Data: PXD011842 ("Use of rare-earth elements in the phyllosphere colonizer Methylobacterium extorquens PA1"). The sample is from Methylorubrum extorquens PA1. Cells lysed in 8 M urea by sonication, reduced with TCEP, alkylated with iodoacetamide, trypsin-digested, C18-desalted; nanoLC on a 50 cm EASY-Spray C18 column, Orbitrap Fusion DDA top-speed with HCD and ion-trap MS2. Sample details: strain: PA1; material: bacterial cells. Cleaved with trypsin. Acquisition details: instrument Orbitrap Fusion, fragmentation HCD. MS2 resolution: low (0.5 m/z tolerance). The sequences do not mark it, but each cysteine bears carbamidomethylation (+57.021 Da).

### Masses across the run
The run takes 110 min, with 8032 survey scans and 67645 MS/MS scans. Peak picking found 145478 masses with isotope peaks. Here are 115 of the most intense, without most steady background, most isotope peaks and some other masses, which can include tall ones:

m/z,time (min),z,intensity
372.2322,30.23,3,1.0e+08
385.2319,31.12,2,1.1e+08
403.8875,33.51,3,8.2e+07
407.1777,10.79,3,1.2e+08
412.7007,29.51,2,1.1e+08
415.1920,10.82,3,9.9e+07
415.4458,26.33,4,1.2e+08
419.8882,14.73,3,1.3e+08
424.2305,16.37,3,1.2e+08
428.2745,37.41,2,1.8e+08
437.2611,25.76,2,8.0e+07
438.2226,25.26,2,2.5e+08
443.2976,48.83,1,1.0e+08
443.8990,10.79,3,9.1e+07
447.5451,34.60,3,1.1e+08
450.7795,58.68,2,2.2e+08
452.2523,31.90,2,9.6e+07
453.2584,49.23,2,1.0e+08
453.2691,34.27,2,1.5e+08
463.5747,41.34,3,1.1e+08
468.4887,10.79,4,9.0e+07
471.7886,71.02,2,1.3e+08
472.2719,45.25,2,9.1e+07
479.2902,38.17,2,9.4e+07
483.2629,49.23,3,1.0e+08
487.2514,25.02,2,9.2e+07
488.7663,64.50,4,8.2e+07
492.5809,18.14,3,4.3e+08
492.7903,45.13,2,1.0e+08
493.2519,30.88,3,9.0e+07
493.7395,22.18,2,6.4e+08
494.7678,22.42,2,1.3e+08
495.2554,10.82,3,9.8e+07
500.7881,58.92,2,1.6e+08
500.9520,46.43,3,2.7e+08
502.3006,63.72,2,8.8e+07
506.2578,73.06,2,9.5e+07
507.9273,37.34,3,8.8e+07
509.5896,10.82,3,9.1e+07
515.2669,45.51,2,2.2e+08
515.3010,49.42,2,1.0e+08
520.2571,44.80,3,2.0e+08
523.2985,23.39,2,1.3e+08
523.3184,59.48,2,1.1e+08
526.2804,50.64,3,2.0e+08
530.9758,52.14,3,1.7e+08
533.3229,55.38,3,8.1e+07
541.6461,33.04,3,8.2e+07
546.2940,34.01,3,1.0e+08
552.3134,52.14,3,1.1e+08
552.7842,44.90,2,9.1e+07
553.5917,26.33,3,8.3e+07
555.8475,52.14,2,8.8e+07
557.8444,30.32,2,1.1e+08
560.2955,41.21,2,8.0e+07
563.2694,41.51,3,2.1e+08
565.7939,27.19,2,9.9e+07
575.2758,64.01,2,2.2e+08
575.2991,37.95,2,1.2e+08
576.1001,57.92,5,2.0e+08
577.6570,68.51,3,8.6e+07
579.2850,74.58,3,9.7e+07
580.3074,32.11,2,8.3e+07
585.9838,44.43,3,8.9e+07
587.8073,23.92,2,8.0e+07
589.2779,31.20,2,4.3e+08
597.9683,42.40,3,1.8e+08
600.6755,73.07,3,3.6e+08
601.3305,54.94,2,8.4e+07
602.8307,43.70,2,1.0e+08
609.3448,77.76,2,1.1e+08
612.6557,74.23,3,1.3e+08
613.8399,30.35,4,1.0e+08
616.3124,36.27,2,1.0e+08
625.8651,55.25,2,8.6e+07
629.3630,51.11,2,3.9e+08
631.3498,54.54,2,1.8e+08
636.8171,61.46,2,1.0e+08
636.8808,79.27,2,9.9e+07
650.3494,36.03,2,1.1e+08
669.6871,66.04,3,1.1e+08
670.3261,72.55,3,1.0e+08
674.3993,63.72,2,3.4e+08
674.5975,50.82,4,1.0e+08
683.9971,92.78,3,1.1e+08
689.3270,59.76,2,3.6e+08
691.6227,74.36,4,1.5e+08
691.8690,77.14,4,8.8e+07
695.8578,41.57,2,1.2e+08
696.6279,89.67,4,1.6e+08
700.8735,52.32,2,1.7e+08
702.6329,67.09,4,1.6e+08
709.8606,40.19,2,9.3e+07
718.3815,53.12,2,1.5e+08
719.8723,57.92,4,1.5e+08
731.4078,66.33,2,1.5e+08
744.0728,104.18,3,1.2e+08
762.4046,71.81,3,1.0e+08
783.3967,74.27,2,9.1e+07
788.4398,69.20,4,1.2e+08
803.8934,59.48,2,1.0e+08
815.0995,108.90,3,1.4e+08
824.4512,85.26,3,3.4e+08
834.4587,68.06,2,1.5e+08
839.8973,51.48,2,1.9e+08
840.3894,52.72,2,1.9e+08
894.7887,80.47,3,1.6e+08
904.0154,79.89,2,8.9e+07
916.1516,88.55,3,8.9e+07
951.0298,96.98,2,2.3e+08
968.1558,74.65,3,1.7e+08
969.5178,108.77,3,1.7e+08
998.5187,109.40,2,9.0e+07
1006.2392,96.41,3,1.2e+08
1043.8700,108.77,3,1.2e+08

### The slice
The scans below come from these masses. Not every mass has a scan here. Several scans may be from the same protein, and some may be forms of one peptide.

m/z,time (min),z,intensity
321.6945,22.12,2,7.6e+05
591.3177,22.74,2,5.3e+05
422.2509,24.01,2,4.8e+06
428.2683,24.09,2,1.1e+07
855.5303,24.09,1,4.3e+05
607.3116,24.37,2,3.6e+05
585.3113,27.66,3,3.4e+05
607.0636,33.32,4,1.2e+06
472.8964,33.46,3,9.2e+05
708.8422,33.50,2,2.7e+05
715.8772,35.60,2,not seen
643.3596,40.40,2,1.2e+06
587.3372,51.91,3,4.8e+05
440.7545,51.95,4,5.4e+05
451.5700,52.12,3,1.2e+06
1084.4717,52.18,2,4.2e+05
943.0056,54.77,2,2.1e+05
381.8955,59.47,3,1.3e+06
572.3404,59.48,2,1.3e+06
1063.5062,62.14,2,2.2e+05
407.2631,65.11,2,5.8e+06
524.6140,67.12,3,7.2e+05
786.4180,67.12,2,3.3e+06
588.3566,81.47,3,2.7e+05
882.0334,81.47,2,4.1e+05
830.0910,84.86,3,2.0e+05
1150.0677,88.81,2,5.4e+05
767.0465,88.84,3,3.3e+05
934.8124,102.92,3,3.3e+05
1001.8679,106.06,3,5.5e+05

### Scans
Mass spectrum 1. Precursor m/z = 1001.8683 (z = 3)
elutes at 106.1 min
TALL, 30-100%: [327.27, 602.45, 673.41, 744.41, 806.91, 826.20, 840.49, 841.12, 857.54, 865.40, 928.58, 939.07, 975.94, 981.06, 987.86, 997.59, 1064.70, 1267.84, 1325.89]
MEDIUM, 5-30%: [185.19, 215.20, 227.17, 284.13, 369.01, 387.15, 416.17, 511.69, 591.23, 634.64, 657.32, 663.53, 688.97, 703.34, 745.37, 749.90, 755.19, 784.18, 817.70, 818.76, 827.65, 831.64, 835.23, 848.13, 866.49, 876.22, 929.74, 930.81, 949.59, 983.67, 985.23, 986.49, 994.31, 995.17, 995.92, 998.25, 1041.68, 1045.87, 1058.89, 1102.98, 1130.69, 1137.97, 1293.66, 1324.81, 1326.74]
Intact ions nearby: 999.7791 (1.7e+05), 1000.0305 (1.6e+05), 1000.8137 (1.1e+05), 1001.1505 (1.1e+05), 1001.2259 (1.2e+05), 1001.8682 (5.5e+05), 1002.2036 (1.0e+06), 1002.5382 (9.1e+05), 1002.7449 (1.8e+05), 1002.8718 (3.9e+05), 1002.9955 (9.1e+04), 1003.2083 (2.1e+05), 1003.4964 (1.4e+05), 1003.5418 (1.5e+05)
Peak assignments: 416.17 -> y3, 602.45 -> y4, 634.64 -> y11^2+, 663.53 -> b13^2+, 673.41 -> y5, 744.41 -> y6, 745.37 -> y6 isotope, 784.18 -> b16^2+, 826.20 -> b8, 857.54 -> y7, 928.58 -> y8, 929.74 -> y8 isotope, 949.59 -> y27^3+, 995.92 -> precursor-18^3+, 1041.68 -> y9, 1130.69 -> b23^2+, 1267.84 -> y11, 1324.81 -> y12, 1325.89 -> b13, 1326.74 -> b13 isotope
Interpretation: ASDDRPLALTLGDPSGIGPEIALAAWQLR [near certain, 99%]
Protein: 4-hydroxythreonine-4-phosphate dehydrogenase (pdxA, A9VXC3, Methylorubrum extorquens)

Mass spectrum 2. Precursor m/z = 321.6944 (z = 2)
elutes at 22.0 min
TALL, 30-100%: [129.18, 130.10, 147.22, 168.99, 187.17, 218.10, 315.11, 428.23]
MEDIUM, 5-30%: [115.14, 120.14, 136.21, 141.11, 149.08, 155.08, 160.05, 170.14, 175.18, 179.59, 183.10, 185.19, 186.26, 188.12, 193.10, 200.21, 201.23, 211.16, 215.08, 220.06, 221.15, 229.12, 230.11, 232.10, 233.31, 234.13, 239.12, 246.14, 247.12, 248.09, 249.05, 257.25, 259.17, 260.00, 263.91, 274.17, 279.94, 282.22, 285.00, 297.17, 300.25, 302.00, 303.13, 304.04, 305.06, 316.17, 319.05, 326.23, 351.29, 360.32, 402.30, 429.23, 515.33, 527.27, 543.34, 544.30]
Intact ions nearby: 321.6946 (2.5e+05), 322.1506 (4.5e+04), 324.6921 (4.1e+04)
Peak assignments: -
Interpretation: none found

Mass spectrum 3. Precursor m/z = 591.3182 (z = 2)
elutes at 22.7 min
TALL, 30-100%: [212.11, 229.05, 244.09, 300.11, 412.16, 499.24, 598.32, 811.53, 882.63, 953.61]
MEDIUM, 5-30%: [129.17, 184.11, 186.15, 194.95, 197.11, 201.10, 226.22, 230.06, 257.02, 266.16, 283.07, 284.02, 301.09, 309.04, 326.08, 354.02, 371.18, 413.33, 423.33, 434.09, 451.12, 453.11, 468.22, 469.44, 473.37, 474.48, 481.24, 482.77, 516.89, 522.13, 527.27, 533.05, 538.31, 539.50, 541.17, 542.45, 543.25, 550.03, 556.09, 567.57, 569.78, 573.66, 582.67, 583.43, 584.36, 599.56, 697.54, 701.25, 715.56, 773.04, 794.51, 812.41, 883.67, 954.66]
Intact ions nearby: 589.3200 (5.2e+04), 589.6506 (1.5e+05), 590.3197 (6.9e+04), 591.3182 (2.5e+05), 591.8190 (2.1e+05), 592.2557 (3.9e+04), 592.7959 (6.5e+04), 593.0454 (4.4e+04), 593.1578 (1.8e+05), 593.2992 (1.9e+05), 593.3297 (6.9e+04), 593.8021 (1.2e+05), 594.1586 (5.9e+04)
Peak assignments: 129.17 -> y1-18, 201.10 -> a2, 212.11 -> b2-17, 226.22 -> y2-18, 229.05 -> b2, 244.09 -> y2, 283.07 -> b3-17, 300.11 -> b3, 354.02 -> b4-17, 371.18 -> b4, 412.16 -> y4, 413.33 -> y4 isotope, 468.22 -> b5-17, 481.24 -> y5-18, 499.24 -> y5, 584.36 -> b6, 598.32 -> y6, 697.54 -> y7, 811.53 -> y8, 812.41 -> y8 isotope, 882.63 -> y9, 883.67 -> y9 isotope, 953.61 -> y10, 954.66 -> y10 isotope
Interpretation: NNAANVVSPAPK [near certain, 99%]
Protein: Putative extracellular ligand-binding receptor (TK0001_6051, A0A2N9AZ63, Methylorubrum extorquens)

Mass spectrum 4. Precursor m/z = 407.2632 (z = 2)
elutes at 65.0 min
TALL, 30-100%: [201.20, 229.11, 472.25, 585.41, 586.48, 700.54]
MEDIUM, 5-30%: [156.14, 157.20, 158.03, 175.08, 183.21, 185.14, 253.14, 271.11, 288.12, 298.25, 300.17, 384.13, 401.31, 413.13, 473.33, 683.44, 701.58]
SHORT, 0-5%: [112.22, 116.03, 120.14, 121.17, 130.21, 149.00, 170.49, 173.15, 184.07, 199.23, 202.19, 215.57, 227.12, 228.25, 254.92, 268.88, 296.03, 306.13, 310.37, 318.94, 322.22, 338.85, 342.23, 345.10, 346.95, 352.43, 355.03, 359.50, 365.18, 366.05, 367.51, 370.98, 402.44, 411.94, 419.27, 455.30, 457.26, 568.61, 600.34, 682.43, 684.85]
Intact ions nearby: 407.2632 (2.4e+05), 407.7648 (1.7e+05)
Peak assignments: 157.20 -> y1-18, 175.08 -> y1, 201.20 -> a2, 229.11 -> b2, 271.11 -> y2-17, 288.12 -> y2, 342.23 -> b3, 401.31 -> y3, 402.44 -> y3 isotope, 413.13 -> b4, 455.30 -> y4-17, 472.25 -> y4, 473.33 -> y4 isotope, 585.41 -> y5, 586.48 -> y5 isotope, 682.43 -> y6-18, 700.54 -> y6, 701.58 -> y6 isotope
Interpretation: IDLALLR [likely, 65%] / LDIAILR [long shot, 30%]
I/L variants: identical fragment masses.
Protein: Probable periplasmic serine endoprotease DegP-like (KEC54_14970, A0AAX3W8X0, Methylorubrum extorquens)

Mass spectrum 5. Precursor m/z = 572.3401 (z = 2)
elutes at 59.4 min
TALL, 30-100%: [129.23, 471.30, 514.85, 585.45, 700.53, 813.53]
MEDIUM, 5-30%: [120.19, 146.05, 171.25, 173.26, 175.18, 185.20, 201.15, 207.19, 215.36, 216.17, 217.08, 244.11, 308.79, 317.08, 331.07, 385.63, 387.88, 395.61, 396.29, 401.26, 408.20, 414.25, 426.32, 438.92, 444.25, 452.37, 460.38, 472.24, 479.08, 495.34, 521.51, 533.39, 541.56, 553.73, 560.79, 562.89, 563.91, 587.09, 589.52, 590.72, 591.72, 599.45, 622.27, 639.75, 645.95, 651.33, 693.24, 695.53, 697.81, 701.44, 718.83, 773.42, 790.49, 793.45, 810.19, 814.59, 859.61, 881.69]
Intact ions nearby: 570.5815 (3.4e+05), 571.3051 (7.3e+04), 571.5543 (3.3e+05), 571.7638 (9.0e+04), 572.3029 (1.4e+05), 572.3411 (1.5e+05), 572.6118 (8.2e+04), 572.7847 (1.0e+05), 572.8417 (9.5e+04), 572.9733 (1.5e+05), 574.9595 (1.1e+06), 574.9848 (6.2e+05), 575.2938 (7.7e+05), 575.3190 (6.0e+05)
Peak assignments: 175.18 -> y1, 331.07 -> b3, 401.26 -> y3, 426.32 -> b4-18, 444.25 -> b4, 471.30 -> y8^2+, 514.85 -> y9^2+, 585.45 -> y5, 700.53 -> y6, 701.44 -> y6 isotope, 813.53 -> y7, 814.59 -> y7 isotope
Interpretation: DSKIDLALLR [near certain, 99%]
Protein: Probable periplasmic serine endoprotease DegP-like (KEC54_14970, A0AAX3W8X0, Methylorubrum extorquens)

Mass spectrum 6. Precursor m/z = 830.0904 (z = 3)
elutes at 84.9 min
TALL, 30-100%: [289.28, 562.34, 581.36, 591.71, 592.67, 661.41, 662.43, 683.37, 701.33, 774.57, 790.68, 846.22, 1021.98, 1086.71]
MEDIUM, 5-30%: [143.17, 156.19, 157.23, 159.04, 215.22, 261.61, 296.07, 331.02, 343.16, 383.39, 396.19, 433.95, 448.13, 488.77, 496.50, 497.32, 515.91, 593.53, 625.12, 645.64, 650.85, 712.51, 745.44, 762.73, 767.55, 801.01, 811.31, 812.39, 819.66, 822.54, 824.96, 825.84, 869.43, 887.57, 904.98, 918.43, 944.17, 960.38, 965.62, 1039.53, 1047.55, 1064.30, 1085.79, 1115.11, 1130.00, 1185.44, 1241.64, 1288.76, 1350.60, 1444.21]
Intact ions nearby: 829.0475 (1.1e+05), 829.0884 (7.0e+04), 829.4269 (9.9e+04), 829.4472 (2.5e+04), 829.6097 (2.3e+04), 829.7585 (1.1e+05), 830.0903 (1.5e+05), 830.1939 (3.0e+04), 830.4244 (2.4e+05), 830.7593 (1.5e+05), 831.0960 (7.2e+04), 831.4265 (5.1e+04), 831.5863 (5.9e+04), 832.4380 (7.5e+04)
Peak assignments: 289.28 -> y2, 343.16 -> b4, 396.19 -> b5-18, 562.34 -> y4, 661.41 -> y5, 683.37 -> b8-18, 701.33 -> b8, 712.51 -> y13-18^2+, 774.57 -> y6, 887.57 -> y7, 944.17 -> y17^2+, 1047.55 -> b11, 1085.79 -> y9
Interpretation: AGLTATSVCSVSDGPPTLLVCLNR [very likely, 90%]
Protein: FMN reductase (NADH) RutF 2 (rutF2, A9W6X8, Methylorubrum extorquens)

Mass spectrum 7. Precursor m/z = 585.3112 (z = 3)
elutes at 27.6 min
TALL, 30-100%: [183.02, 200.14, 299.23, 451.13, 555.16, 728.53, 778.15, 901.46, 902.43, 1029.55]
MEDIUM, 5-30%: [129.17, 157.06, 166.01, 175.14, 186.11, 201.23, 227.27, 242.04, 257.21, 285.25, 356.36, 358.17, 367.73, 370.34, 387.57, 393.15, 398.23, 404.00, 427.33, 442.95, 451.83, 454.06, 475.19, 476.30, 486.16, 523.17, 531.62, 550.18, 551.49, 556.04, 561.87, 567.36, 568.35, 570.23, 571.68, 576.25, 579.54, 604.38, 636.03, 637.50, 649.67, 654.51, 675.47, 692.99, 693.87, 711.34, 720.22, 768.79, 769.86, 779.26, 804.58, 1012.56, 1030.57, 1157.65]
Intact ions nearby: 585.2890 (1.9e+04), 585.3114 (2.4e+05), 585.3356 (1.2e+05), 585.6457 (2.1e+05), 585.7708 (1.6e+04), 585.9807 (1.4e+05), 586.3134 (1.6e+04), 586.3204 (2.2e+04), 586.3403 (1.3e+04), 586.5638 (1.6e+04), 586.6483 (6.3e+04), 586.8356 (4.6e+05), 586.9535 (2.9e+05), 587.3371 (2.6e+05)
Peak assignments: 175.14 -> y1, 183.02 -> b2-17, 200.14 -> b2, 299.23 -> b3, 370.34 -> b4 or y3-18, 427.33 -> b8^2+, 451.13 -> y8^2+, 475.19 -> y4, 604.38 -> y5, 636.03 -> y11^2+, 675.47 -> y6, 692.99 -> y12^2+, 728.53 -> y13^2+, 778.15 -> y14^2+, 901.46 -> y8, 902.43 -> y8 isotope, 1029.55 -> y9, 1030.57 -> y9 isotope, 1157.65 -> y10
Interpretation: AQVANLKQPEAESVNR [near certain, 99%]
Protein: Probable periplasmic serine endoprotease DegP-like (KEC54_14970, A0AAX3W8X0, Methylorubrum extorquens)

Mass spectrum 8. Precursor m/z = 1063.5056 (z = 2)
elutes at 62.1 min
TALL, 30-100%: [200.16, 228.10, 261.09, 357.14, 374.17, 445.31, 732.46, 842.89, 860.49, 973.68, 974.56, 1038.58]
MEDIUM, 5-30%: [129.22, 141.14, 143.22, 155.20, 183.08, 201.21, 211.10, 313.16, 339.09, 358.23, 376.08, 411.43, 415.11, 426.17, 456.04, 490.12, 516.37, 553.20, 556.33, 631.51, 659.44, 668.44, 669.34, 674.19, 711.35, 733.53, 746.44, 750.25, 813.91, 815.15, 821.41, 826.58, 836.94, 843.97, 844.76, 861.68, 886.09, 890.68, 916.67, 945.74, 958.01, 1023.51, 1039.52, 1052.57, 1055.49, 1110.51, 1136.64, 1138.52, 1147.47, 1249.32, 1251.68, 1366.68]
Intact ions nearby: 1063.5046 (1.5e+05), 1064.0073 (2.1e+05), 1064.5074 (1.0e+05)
Peak assignments: 129.22 -> y1-18, 200.16 -> a2, 211.10 -> b2-17, 228.10 -> b2, 261.09 -> y2, 339.09 -> b3-18, 357.14 -> b3, 358.23 -> b3 isotope, 374.17 -> y3, 426.17 -> b4-18, 445.31 -> y4, 516.37 -> y5, 631.51 -> y6, 732.46 -> y7, 733.53 -> y7 isotope, 860.49 -> y8, 861.68 -> y8 isotope, 973.68 -> y9, 974.56 -> y9 isotope, 1136.64 -> y10
Interpretation: NIESGPYDNYIQTDAAINK [near certain, 99%]
Protein: Probable periplasmic serine endoprotease DegP-like (KEC54_14970, A0AAX3W8X0, Methylorubrum extorquens)

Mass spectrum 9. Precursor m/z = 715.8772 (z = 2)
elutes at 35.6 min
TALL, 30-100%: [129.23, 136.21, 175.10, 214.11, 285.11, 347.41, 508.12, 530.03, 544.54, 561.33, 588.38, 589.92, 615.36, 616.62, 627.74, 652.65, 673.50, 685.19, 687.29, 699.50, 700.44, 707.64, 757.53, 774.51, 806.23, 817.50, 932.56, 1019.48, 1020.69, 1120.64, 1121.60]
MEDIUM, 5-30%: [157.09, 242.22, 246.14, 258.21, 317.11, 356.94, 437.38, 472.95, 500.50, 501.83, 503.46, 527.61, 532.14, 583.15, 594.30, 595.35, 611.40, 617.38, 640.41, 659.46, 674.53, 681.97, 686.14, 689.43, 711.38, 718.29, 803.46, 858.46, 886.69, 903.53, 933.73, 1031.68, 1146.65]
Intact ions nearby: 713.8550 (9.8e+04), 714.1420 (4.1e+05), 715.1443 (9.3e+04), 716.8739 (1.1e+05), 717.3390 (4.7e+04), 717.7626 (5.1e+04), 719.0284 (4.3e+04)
Peak assignments: -
Interpretation: no reliable match

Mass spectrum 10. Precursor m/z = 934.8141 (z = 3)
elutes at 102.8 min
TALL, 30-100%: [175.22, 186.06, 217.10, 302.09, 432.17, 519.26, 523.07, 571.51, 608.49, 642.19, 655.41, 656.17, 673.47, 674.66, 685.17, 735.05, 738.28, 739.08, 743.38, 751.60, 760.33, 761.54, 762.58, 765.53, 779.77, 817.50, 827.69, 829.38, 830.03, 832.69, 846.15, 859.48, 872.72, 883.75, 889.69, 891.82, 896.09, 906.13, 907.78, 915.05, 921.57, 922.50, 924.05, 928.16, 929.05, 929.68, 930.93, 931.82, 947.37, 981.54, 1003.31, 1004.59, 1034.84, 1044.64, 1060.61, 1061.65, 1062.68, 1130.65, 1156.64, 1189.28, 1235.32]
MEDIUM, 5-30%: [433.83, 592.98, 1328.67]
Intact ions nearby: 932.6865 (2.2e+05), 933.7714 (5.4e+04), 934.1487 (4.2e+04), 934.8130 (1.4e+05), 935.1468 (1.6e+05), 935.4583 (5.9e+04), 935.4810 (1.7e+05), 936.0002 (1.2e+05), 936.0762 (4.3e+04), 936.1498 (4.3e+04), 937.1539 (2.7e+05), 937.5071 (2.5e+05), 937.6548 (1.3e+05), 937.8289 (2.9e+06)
Peak assignments: 175.22 -> y1, 432.17 -> y4, 673.47 -> y7, 738.28 -> y16^2+, 743.38 -> b6, 760.33 -> y8, 859.48 -> y9, 1003.31 -> y11, 1044.64 -> b9, 1060.61 -> y12, 1061.65 -> y12 isotope, 1328.67 -> b12
Interpretation: MRPGDWVMAIGNPFGLGGSVSAGIVSAR [near certain, 99%]
Protein: Probable periplasmic serine endoprotease DegP-like (KEC54_14970, A0AAX3W8X0, Methylorubrum extorquens)

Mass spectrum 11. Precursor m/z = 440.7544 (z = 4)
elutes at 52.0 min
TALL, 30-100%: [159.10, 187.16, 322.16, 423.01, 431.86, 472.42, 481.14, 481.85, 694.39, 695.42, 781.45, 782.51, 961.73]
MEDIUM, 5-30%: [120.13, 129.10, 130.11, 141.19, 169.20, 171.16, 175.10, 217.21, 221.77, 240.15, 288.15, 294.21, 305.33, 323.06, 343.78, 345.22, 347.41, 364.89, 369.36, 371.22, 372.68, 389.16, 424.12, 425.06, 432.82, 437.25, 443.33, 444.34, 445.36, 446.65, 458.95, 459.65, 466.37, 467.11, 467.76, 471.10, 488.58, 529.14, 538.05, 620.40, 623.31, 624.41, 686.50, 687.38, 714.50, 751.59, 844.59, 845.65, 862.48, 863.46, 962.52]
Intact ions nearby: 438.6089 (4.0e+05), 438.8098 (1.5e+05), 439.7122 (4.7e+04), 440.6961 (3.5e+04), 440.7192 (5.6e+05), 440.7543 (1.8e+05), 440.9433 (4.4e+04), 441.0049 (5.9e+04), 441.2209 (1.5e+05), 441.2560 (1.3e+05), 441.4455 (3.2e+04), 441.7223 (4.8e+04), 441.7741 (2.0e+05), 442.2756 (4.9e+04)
Peak assignments: 120.13 -> imm F, 221.77 -> y4^2+, 294.21 -> a3, 322.16 -> b3, 343.78 -> y6^2+, 345.22 -> y3, 423.01 -> b8-18^2+, 431.86 -> b8^2+, 472.42 -> b9-18^2+, 481.14 -> b9^2+, 538.05 -> b10^2+, 686.50 -> y6, 781.45 -> y7-18, 862.48 -> b8, 961.73 -> b9
Interpretation: LAHRPADTVLPFPVRA [very likely, 90%]
Protein: 4-hydroxythreonine-4-phosphate dehydrogenase (pdxA, A9VXC3, Methylorubrum extorquens)

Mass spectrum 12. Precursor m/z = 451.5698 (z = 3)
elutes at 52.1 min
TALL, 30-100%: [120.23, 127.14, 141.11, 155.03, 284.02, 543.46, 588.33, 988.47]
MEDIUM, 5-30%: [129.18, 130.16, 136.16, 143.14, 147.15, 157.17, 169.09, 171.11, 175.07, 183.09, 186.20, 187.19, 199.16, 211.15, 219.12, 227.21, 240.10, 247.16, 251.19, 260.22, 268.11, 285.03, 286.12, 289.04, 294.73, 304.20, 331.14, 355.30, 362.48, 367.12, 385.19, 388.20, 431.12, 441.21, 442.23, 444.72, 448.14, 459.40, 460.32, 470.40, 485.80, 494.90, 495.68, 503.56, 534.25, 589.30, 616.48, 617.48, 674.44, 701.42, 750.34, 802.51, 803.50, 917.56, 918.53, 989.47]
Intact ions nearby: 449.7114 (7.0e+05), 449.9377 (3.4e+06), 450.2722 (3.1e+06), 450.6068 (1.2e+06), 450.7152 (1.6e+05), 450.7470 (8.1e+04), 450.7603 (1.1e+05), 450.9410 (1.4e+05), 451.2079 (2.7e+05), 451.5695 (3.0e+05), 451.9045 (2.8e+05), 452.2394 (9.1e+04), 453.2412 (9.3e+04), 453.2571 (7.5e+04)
Peak assignments: 120.23 -> imm F, 127.14 -> a2, 155.03 -> b2, 157.17 -> y1-18, 175.07 -> y1, 240.10 -> a3, 294.73 -> y4^2+, 304.20 -> y2, 441.21 -> y3, 459.40 -> y7^2+, 494.90 -> y8^2+, 543.46 -> y9^2+, 588.33 -> y4, 589.30 -> y4 isotope, 701.42 -> y5, 802.51 -> y6, 803.50 -> y6 isotope, 917.56 -> y7, 918.53 -> y7 isotope, 988.47 -> y8, 989.47 -> y8 isotope
Interpretation: GPLPADTLFHER [near certain, 99%]
Protein: 4-hydroxythreonine-4-phosphate dehydrogenase (pdxA, A9VXC3, Methylorubrum extorquens)

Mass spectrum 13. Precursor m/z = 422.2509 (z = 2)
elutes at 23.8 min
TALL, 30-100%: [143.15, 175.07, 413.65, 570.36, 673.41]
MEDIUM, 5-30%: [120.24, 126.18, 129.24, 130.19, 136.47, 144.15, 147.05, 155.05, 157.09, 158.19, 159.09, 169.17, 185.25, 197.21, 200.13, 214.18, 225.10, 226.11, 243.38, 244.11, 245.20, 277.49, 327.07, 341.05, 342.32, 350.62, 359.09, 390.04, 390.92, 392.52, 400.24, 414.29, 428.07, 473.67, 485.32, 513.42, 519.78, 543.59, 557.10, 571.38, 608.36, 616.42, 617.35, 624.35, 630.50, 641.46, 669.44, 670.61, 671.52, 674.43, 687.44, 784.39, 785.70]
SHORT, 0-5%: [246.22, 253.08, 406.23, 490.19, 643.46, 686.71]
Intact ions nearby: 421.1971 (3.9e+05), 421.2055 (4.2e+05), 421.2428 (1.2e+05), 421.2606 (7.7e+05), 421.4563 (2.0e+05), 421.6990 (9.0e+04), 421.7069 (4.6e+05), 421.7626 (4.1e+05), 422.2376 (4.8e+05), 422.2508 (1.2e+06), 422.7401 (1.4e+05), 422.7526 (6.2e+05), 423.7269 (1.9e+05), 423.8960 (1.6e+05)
Peak assignments: 129.24 -> a1, 157.09 -> y1-18, 159.09 -> imm W, 175.07 -> y1, 197.21 -> b2-17, 214.18 -> b2, 400.24 -> b3, 413.65 -> precursor-18^2+, 485.32 -> a4, 513.42 -> b4, 570.36 -> b5, 571.38 -> b5 isotope, 630.50 -> y5, 641.46 -> a6, 669.44 -> b6, 670.61 -> b6 isotope, 687.44 -> y6
Interpretation: RGWIGVR [near certain, 98%]
Protein: Probable periplasmic serine endoprotease DegP-like (KEC54_14970, A0AAX3W8X0, Methylorubrum extorquens)

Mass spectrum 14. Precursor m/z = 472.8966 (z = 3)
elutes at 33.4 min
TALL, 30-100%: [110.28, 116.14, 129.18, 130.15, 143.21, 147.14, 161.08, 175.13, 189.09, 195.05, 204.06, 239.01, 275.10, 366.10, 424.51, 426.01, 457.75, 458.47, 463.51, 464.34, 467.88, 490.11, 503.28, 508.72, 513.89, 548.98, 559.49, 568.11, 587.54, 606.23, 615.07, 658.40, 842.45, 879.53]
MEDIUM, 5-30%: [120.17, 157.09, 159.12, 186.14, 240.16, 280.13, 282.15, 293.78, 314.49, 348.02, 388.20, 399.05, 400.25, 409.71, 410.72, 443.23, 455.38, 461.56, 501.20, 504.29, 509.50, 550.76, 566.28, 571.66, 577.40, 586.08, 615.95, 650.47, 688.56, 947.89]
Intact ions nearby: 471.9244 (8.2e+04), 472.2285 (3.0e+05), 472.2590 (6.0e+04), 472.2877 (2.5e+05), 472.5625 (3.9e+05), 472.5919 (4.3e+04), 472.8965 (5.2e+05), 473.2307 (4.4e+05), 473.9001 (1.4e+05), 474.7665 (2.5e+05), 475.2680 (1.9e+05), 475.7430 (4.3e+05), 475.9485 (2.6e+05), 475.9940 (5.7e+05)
Peak assignments: 120.17 -> imm F, 147.14 -> y1, 161.08 -> a2, 186.14 -> y2-18, 189.09 -> b2, 204.06 -> y2, 275.10 -> y3, 388.20 -> y4, 457.75 -> b9^2+, 503.28 -> y5, 508.72 -> y10^2+, 566.28 -> y11^2+, 571.66 -> b11^2+, 615.07 -> y12^2+, 650.47 -> y6, 658.40 -> y13^2+, 879.53 -> y9
Interpretation: TSPDHGTAFDIAGK [near certain, 99%]
Protein: 4-hydroxythreonine-4-phosphate dehydrogenase (pdxA, A9VXC3, Methylorubrum extorquens)

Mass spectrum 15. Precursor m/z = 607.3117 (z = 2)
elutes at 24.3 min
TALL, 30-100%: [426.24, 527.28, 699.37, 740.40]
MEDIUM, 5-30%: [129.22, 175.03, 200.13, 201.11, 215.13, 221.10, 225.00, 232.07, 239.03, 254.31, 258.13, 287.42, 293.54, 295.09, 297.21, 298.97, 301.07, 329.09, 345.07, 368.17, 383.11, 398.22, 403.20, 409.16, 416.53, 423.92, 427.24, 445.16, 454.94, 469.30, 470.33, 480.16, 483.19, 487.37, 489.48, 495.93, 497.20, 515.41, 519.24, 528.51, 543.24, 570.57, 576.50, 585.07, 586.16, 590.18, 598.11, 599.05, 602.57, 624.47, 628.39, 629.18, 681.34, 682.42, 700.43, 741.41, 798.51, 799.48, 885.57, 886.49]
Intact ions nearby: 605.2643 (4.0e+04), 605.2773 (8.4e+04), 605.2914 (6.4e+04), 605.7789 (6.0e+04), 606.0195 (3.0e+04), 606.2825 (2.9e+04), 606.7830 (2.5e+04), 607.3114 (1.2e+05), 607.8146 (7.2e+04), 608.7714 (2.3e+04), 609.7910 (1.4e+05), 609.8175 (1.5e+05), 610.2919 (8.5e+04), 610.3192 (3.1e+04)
Peak assignments: 129.22 -> b2, 175.03 -> y1, 200.13 -> b3, 215.13 -> y2-17, 232.07 -> y2, 329.09 -> b4 or y3, 398.22 -> b5-18, 426.24 -> y4, 427.24 -> y4 isotope, 497.20 -> b6-18, 515.41 -> b6, 527.28 -> y5, 628.39 -> y6, 699.37 -> y7, 700.43 -> y7 isotope, 798.51 -> y8, 885.57 -> y9, 886.49 -> y9 isotope
Interpretation: AGAESVATTPPGR [near certain, 99%]
Protein: YcjX family protein (KEC54_10125, A0AAX3WK01, Methylorubrum extorquens)

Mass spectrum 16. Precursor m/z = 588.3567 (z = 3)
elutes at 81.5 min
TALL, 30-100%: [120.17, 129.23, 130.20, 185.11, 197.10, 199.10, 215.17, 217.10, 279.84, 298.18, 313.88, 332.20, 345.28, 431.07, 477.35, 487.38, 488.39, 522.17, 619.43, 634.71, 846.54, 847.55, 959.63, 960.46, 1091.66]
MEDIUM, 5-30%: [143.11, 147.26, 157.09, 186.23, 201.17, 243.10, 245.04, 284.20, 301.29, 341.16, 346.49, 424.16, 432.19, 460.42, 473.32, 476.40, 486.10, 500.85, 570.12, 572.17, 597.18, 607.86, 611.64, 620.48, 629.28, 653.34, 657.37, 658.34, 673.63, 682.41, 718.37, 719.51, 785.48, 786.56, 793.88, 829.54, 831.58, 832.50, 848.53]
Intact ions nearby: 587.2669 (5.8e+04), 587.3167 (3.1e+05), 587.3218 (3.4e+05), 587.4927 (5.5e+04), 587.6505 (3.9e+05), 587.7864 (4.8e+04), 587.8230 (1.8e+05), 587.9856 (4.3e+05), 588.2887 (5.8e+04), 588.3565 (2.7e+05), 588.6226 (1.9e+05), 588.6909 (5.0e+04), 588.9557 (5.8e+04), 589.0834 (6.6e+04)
Peak assignments: 143.11 -> a2, 157.09 -> y1-18, 284.20 -> b3, 341.16 -> y3-18, 486.10 -> y11^2+, 487.38 -> y5, 634.71 -> y14^2+, 657.37 -> y7, 785.48 -> y9
Interpretation: VALIVPLSGQGAAVGAALR [very likely, 90%]
Protein: Putative extracellular ligand-binding receptor (TK0001_6051, A0A2N9AZ63, Methylorubrum extorquens)

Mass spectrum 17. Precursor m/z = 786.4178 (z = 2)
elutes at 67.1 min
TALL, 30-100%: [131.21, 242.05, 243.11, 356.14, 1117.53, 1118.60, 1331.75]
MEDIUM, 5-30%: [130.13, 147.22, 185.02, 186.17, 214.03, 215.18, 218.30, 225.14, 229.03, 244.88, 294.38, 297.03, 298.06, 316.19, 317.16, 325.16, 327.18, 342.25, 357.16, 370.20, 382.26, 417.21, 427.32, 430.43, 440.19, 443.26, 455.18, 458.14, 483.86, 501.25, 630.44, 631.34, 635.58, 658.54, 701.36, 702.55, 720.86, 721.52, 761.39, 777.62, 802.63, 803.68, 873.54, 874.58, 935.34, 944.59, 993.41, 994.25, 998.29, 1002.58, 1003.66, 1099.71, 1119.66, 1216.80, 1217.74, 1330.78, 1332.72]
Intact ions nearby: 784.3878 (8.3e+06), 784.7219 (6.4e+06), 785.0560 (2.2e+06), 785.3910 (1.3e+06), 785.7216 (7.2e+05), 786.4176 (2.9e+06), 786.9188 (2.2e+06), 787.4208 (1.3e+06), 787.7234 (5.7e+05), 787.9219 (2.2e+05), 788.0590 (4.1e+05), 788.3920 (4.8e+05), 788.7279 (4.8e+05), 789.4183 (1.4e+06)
Peak assignments: 130.13 -> y1-17, 147.22 -> y1, 214.03 -> a2, 225.14 -> b2-17, 242.05 -> b2, 317.16 -> y3, 356.14 -> b3, 357.16 -> b3 isotope, 427.32 -> a4, 430.43 -> y4, 455.18 -> b4, 501.25 -> y5, 630.44 -> y6, 701.36 -> y7, 777.62 -> precursor-18^2+, 802.63 -> y8, 803.68 -> y8 isotope, 873.54 -> y9, 1002.58 -> y10, 1117.53 -> y11, 1216.80 -> y12, 1330.78 -> y13
Interpretation: IQNVDEATAEALGLK [near certain, 99%]
Protein: Probable periplasmic serine endoprotease DegP-like (KEC54_14970, A0AAX3W8X0, Methylorubrum extorquens)

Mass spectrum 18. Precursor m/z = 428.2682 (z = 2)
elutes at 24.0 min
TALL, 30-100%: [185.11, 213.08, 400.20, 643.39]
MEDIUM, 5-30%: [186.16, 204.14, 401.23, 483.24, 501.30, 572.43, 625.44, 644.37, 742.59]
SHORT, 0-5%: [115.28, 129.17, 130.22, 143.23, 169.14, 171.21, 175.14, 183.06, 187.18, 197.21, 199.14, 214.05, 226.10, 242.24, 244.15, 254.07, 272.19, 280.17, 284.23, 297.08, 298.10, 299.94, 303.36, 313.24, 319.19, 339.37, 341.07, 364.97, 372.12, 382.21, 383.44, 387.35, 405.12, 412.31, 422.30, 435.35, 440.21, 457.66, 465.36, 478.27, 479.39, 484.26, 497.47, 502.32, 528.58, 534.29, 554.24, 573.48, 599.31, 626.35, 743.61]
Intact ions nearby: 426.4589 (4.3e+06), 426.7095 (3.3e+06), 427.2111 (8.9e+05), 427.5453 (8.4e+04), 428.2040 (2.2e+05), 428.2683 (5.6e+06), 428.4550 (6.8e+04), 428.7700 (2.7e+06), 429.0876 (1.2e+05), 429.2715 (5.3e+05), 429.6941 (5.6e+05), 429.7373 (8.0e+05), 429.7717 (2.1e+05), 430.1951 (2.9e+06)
Peak assignments: 129.17 -> y1-18, 185.11 -> a2, 204.14 -> y2, 213.08 -> b2, 284.23 -> b3, 303.36 -> y3, 400.20 -> y4, 401.23 -> y4 isotope, 483.24 -> y5-18, 501.30 -> y5, 502.32 -> y5 isotope, 572.43 -> y6, 573.48 -> y6 isotope, 625.44 -> y7-18, 643.39 -> y7, 644.37 -> y7 isotope, 742.59 -> y8, 743.61 -> y8 isotope
Interpretation: IVAATPVGK [near certain, 99%]
Protein: Probable periplasmic serine endoprotease DegP-like (KEC54_14970, A0AAX3W8X0, Methylorubrum extorquens)

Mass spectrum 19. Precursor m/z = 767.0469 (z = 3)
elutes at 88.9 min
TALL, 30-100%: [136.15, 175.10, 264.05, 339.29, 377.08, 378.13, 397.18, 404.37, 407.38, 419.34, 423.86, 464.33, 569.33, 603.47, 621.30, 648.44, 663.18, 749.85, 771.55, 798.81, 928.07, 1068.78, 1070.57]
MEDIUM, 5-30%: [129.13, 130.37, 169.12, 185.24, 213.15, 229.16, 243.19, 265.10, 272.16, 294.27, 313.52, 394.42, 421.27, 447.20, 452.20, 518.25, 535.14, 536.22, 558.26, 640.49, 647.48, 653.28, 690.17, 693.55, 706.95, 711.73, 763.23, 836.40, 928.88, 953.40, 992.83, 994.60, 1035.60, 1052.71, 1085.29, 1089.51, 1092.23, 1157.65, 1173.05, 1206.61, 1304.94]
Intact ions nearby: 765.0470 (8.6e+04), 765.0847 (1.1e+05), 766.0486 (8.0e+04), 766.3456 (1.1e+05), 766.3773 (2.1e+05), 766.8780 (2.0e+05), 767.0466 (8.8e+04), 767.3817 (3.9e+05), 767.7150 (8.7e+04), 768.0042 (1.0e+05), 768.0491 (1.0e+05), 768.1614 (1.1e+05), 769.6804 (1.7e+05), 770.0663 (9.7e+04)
Peak assignments: 175.10 -> y1, 272.16 -> y2, 404.37 -> y6^2+, 419.34 -> y3, 452.20 -> b5-18, 518.25 -> y4, 603.47 -> y10^2+, 647.48 -> y5, 648.44 -> b7-18, 711.73 -> b14^2+
Interpretation: LGLSVPVAEVEPDDACEVFPR [very likely, 90%]
Protein: 4-hydroxythreonine-4-phosphate dehydrogenase (pdxA, A9VXC3, Methylorubrum extorquens)

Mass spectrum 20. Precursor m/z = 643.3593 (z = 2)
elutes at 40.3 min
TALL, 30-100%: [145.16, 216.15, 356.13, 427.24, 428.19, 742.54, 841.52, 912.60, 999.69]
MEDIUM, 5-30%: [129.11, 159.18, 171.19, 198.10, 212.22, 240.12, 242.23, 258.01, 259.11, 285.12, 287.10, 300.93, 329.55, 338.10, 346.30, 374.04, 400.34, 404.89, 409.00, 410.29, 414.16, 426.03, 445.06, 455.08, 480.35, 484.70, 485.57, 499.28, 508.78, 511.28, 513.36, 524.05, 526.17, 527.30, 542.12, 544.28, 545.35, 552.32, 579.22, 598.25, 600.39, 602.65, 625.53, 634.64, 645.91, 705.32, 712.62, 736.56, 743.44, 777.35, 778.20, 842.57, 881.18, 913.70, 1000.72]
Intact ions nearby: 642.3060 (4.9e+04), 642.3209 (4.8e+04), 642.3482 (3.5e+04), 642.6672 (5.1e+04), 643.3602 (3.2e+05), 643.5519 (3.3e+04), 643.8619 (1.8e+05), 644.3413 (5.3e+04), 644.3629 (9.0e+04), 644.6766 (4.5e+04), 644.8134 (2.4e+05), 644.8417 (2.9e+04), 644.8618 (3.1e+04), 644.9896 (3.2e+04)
Peak assignments: 129.11 -> y1-18, 145.16 -> b2, 198.10 -> b3-18, 216.15 -> b3, 287.10 -> b4, 346.30 -> a5, 356.13 -> b5-18, 374.04 -> b5, 410.29 -> y4-18, 427.24 -> b6-18, 428.19 -> y4, 445.06 -> b6, 544.28 -> b7, 634.64 -> precursor-18^2+, 742.54 -> y7, 743.44 -> y7 isotope, 841.52 -> y8, 842.57 -> y8 isotope, 912.60 -> y9, 913.70 -> y9 isotope, 999.69 -> y10, 1000.72 -> y10 isotope
Interpretation: SGAASAVVTNPIAK [near certain, 99%]
Protein: 4-hydroxythreonine-4-phosphate dehydrogenase (pdxA, A9VXC3, Methylorubrum extorquens)

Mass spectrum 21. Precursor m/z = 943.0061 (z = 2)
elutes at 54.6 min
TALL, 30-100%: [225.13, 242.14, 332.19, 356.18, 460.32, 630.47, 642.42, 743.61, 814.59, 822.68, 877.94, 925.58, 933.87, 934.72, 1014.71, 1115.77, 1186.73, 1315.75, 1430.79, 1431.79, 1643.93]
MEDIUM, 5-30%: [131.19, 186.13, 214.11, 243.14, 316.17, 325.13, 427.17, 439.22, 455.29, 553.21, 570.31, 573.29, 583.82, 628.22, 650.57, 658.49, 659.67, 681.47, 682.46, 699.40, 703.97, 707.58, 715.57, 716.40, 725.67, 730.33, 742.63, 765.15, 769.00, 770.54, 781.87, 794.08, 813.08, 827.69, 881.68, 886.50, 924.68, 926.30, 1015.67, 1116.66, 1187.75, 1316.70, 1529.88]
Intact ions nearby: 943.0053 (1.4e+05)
Relative to scan 17, this peptide measures about 313.18 Da heavier. Shared peaks include that scan's b2, b3 and b4. Shifted by that mass: scan 17's y1 to 460.32 (y5 here), y3 to 630.47 (y7 here), y4 to 743.61 (y8 here), y5 to 814.59 (y9 here), y7 to 1014.71 (y11 here).
Peak assignments: 214.11 -> a2, 225.13 -> b2-17, 242.14 -> b2, 332.19 -> y4, 356.18 -> b3, 455.29 -> b4, 460.32 -> y5, 553.21 -> b5-17, 570.31 -> b5, 573.29 -> y6, 630.47 -> y7, 658.49 -> y14^2+, 681.47 -> b6-18, 699.40 -> b6, 743.61 -> y8, 770.54 -> b7, 814.59 -> y9, 822.68 -> y17^2+, 886.50 -> y18^2+, 933.87 -> precursor-18^2+, 1014.71 -> y11, 1015.67 -> y11 isotope, 1115.77 -> y12, 1116.66 -> y12 isotope, 1186.73 -> y13, 1187.75 -> y13 isotope, 1315.75 -> y14, 1316.70 -> y14 isotope, 1430.79 -> y15, 1431.79 -> y15 isotope, 1529.88 -> y16, 1643.93 -> y17
Interpretation: IQNVDEATAEALGLKGGAK [near certain, 99%]
Protein: Probable periplasmic serine endoprotease DegP-like (KEC54_14970, A0AAX3W8X0, Methylorubrum extorquens)

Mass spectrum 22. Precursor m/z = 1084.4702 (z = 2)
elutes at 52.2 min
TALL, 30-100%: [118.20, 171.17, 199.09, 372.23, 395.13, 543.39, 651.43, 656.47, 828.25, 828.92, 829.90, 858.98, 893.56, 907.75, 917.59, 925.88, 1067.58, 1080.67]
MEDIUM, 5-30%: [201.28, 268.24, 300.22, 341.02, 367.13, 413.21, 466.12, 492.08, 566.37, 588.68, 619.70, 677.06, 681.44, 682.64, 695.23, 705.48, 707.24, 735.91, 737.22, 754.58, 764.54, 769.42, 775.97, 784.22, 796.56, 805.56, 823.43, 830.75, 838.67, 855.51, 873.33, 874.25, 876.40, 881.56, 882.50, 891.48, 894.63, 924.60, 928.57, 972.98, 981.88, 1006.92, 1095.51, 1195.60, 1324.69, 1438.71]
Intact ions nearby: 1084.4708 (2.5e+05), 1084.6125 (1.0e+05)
Peak assignments: -
Interpretation: no confident match

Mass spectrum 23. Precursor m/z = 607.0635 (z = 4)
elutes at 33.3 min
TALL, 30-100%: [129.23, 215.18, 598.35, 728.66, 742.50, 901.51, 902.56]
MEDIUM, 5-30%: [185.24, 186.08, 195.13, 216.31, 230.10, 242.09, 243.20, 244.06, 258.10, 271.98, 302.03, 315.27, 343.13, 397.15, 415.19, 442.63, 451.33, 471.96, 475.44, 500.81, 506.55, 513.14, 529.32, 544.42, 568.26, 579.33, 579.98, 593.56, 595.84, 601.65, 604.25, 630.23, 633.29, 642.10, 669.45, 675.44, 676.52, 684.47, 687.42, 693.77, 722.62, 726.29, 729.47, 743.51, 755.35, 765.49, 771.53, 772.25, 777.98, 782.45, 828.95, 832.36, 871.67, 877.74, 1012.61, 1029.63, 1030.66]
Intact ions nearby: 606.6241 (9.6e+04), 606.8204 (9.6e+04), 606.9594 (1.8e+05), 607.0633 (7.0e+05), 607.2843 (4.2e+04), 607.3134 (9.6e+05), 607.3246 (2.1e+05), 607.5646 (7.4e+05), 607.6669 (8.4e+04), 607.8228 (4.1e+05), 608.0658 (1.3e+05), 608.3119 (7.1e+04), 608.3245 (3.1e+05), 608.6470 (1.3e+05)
Compared with scan 7, the neutral mass is about 671.31 Da heavier. The peaks in common include scan 7's y4, y5, y6, y8, y8^2+, y9, y13^2+ and y14^2+.
Peak assignments: 215.18 -> a2, 243.20 -> b2, 415.19 -> b4, 451.33 -> y8^2+, 475.44 -> y4, 544.42 -> b5, 604.25 -> y5, 675.44 -> y6, 676.52 -> y6 isotope, 728.66 -> y13^2+, 777.98 -> y14^2+, 877.74 -> y16^2+, 901.51 -> y8, 902.56 -> y8 isotope, 1012.61 -> y9-17, 1029.63 -> y9, 1030.66 -> y9 isotope
Interpretation: LEDGEKAQVANLKQPEAESVNR [near certain, 99%]
Protein: Probable periplasmic serine endoprotease DegP-like (KEC54_14970, A0AAX3W8X0, Methylorubrum extorquens)

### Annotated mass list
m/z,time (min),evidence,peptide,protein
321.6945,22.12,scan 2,unlabelled,-
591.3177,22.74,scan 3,NNAANVVSPAPK,Putative extracellular ligand-binding receptor (A0A2N9AZ63)
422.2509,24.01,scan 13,RGWIGVR,Probable periplasmic serine endoprotease DegP-like (A0AAX3W8X0)
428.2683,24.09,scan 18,IVAATPVGK,Probable periplasmic serine endoprotease DegP-like (A0AAX3W8X0)
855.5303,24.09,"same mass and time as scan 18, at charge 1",IVAATPVGK,Probable periplasmic serine endoprotease DegP-like (A0AAX3W8X0)
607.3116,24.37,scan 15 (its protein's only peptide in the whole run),AGAESVATTPPGR,YcjX family protein (A0AAX3WK01) (rests on one peptide)
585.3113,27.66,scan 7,AQVANLKQPEAESVNR,Probable periplasmic serine endoprotease DegP-like (A0AAX3W8X0)
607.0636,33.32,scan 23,LEDGEKAQVANLKQPEAESVNR,Probable periplasmic serine endoprotease DegP-like (A0AAX3W8X0)
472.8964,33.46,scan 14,TSPDHGTAFDIAGK,pdxA
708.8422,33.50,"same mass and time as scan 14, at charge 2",TSPDHGTAFDIAGK,pdxA
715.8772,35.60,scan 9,unlabelled,-
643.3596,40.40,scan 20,SGAASAVVTNPIAK,pdxA
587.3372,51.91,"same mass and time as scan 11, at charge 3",LAHRPADTVLPFPVRA,pdxA
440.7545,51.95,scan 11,LAHRPADTVLPFPVRA,pdxA
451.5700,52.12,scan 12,GPLPADTLFHER,pdxA
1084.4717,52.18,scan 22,unlabelled,-
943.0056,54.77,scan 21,IQNVDEATAEALGLKGGAK,Probable periplasmic serine endoprotease DegP-like (A0AAX3W8X0)
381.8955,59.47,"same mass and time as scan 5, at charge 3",DSKIDLALLR,Probable periplasmic serine endoprotease DegP-like (A0AAX3W8X0)
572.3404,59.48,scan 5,DSKIDLALLR,Probable periplasmic serine endoprotease DegP-like (A0AAX3W8X0)
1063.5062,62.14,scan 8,NIESGPYDNYIQTDAAINK,Probable periplasmic serine endoprotease DegP-like (A0AAX3W8X0)
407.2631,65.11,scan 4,IDLALLR (I or L uncertain),Probable periplasmic serine endoprotease DegP-like (A0AAX3W8X0)
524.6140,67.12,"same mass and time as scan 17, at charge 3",IQNVDEATAEALGLK,Probable periplasmic serine endoprotease DegP-like (A0AAX3W8X0)
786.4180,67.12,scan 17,IQNVDEATAEALGLK,Probable periplasmic serine endoprotease DegP-like (A0AAX3W8X0)
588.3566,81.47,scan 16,VALIVPLSGQGAAVGAALR,Putative extracellular ligand-binding receptor (A0A2N9AZ63)
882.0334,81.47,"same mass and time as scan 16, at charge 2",VALIVPLSGQGAAVGAALR,Putative extracellular ligand-binding receptor (A0A2N9AZ63)
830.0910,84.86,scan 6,AGLTATSVCSVSDGPPTLLVCLNR,rutF2
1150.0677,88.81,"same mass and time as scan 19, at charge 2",LGLSVPVAEVEPDDACEVFPR,pdxA
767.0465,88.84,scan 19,LGLSVPVAEVEPDDACEVFPR,pdxA
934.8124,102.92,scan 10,MRPGDWVMAIGNPFGLGGSVSAGIVSAR,Probable periplasmic serine endoprotease DegP-like (A0AAX3W8X0)
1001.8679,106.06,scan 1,ASDDRPLALTLGDPSGIGPEIALAAWQLR,pdxA

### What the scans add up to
- Scans 1, 11, 12, 14, 19 and 20: 6 peptides of 4-hydroxythreonine-4-phosphate dehydrogenase (pdxA, A9VXC3, Methylorubrum extorquens). These scans cover residues 2-30, 54-74, 115-128, 252-263, 303-316 and 334-349 of its 349 residues.
- Scans 3 and 16: 2 peptides of Putative extracellular ligand-binding receptor (TK0001_6051, A0A2N9AZ63, Methylorubrum extorquens). These scans cover residues 64-82 and 385-396 of its 403 residues.
- Scans 4, 5, 7, 8, 10, 13, 17, 18, 21 and 23: 10 peptides of Probable periplasmic serine endoprotease DegP-like (KEC54_14970, A0AAX3W8X0, Methylorubrum extorquens). These scans cover residues 164-173, 193-220, 223-241, 296-321, 362-370 and 392-413 of its 511 residues.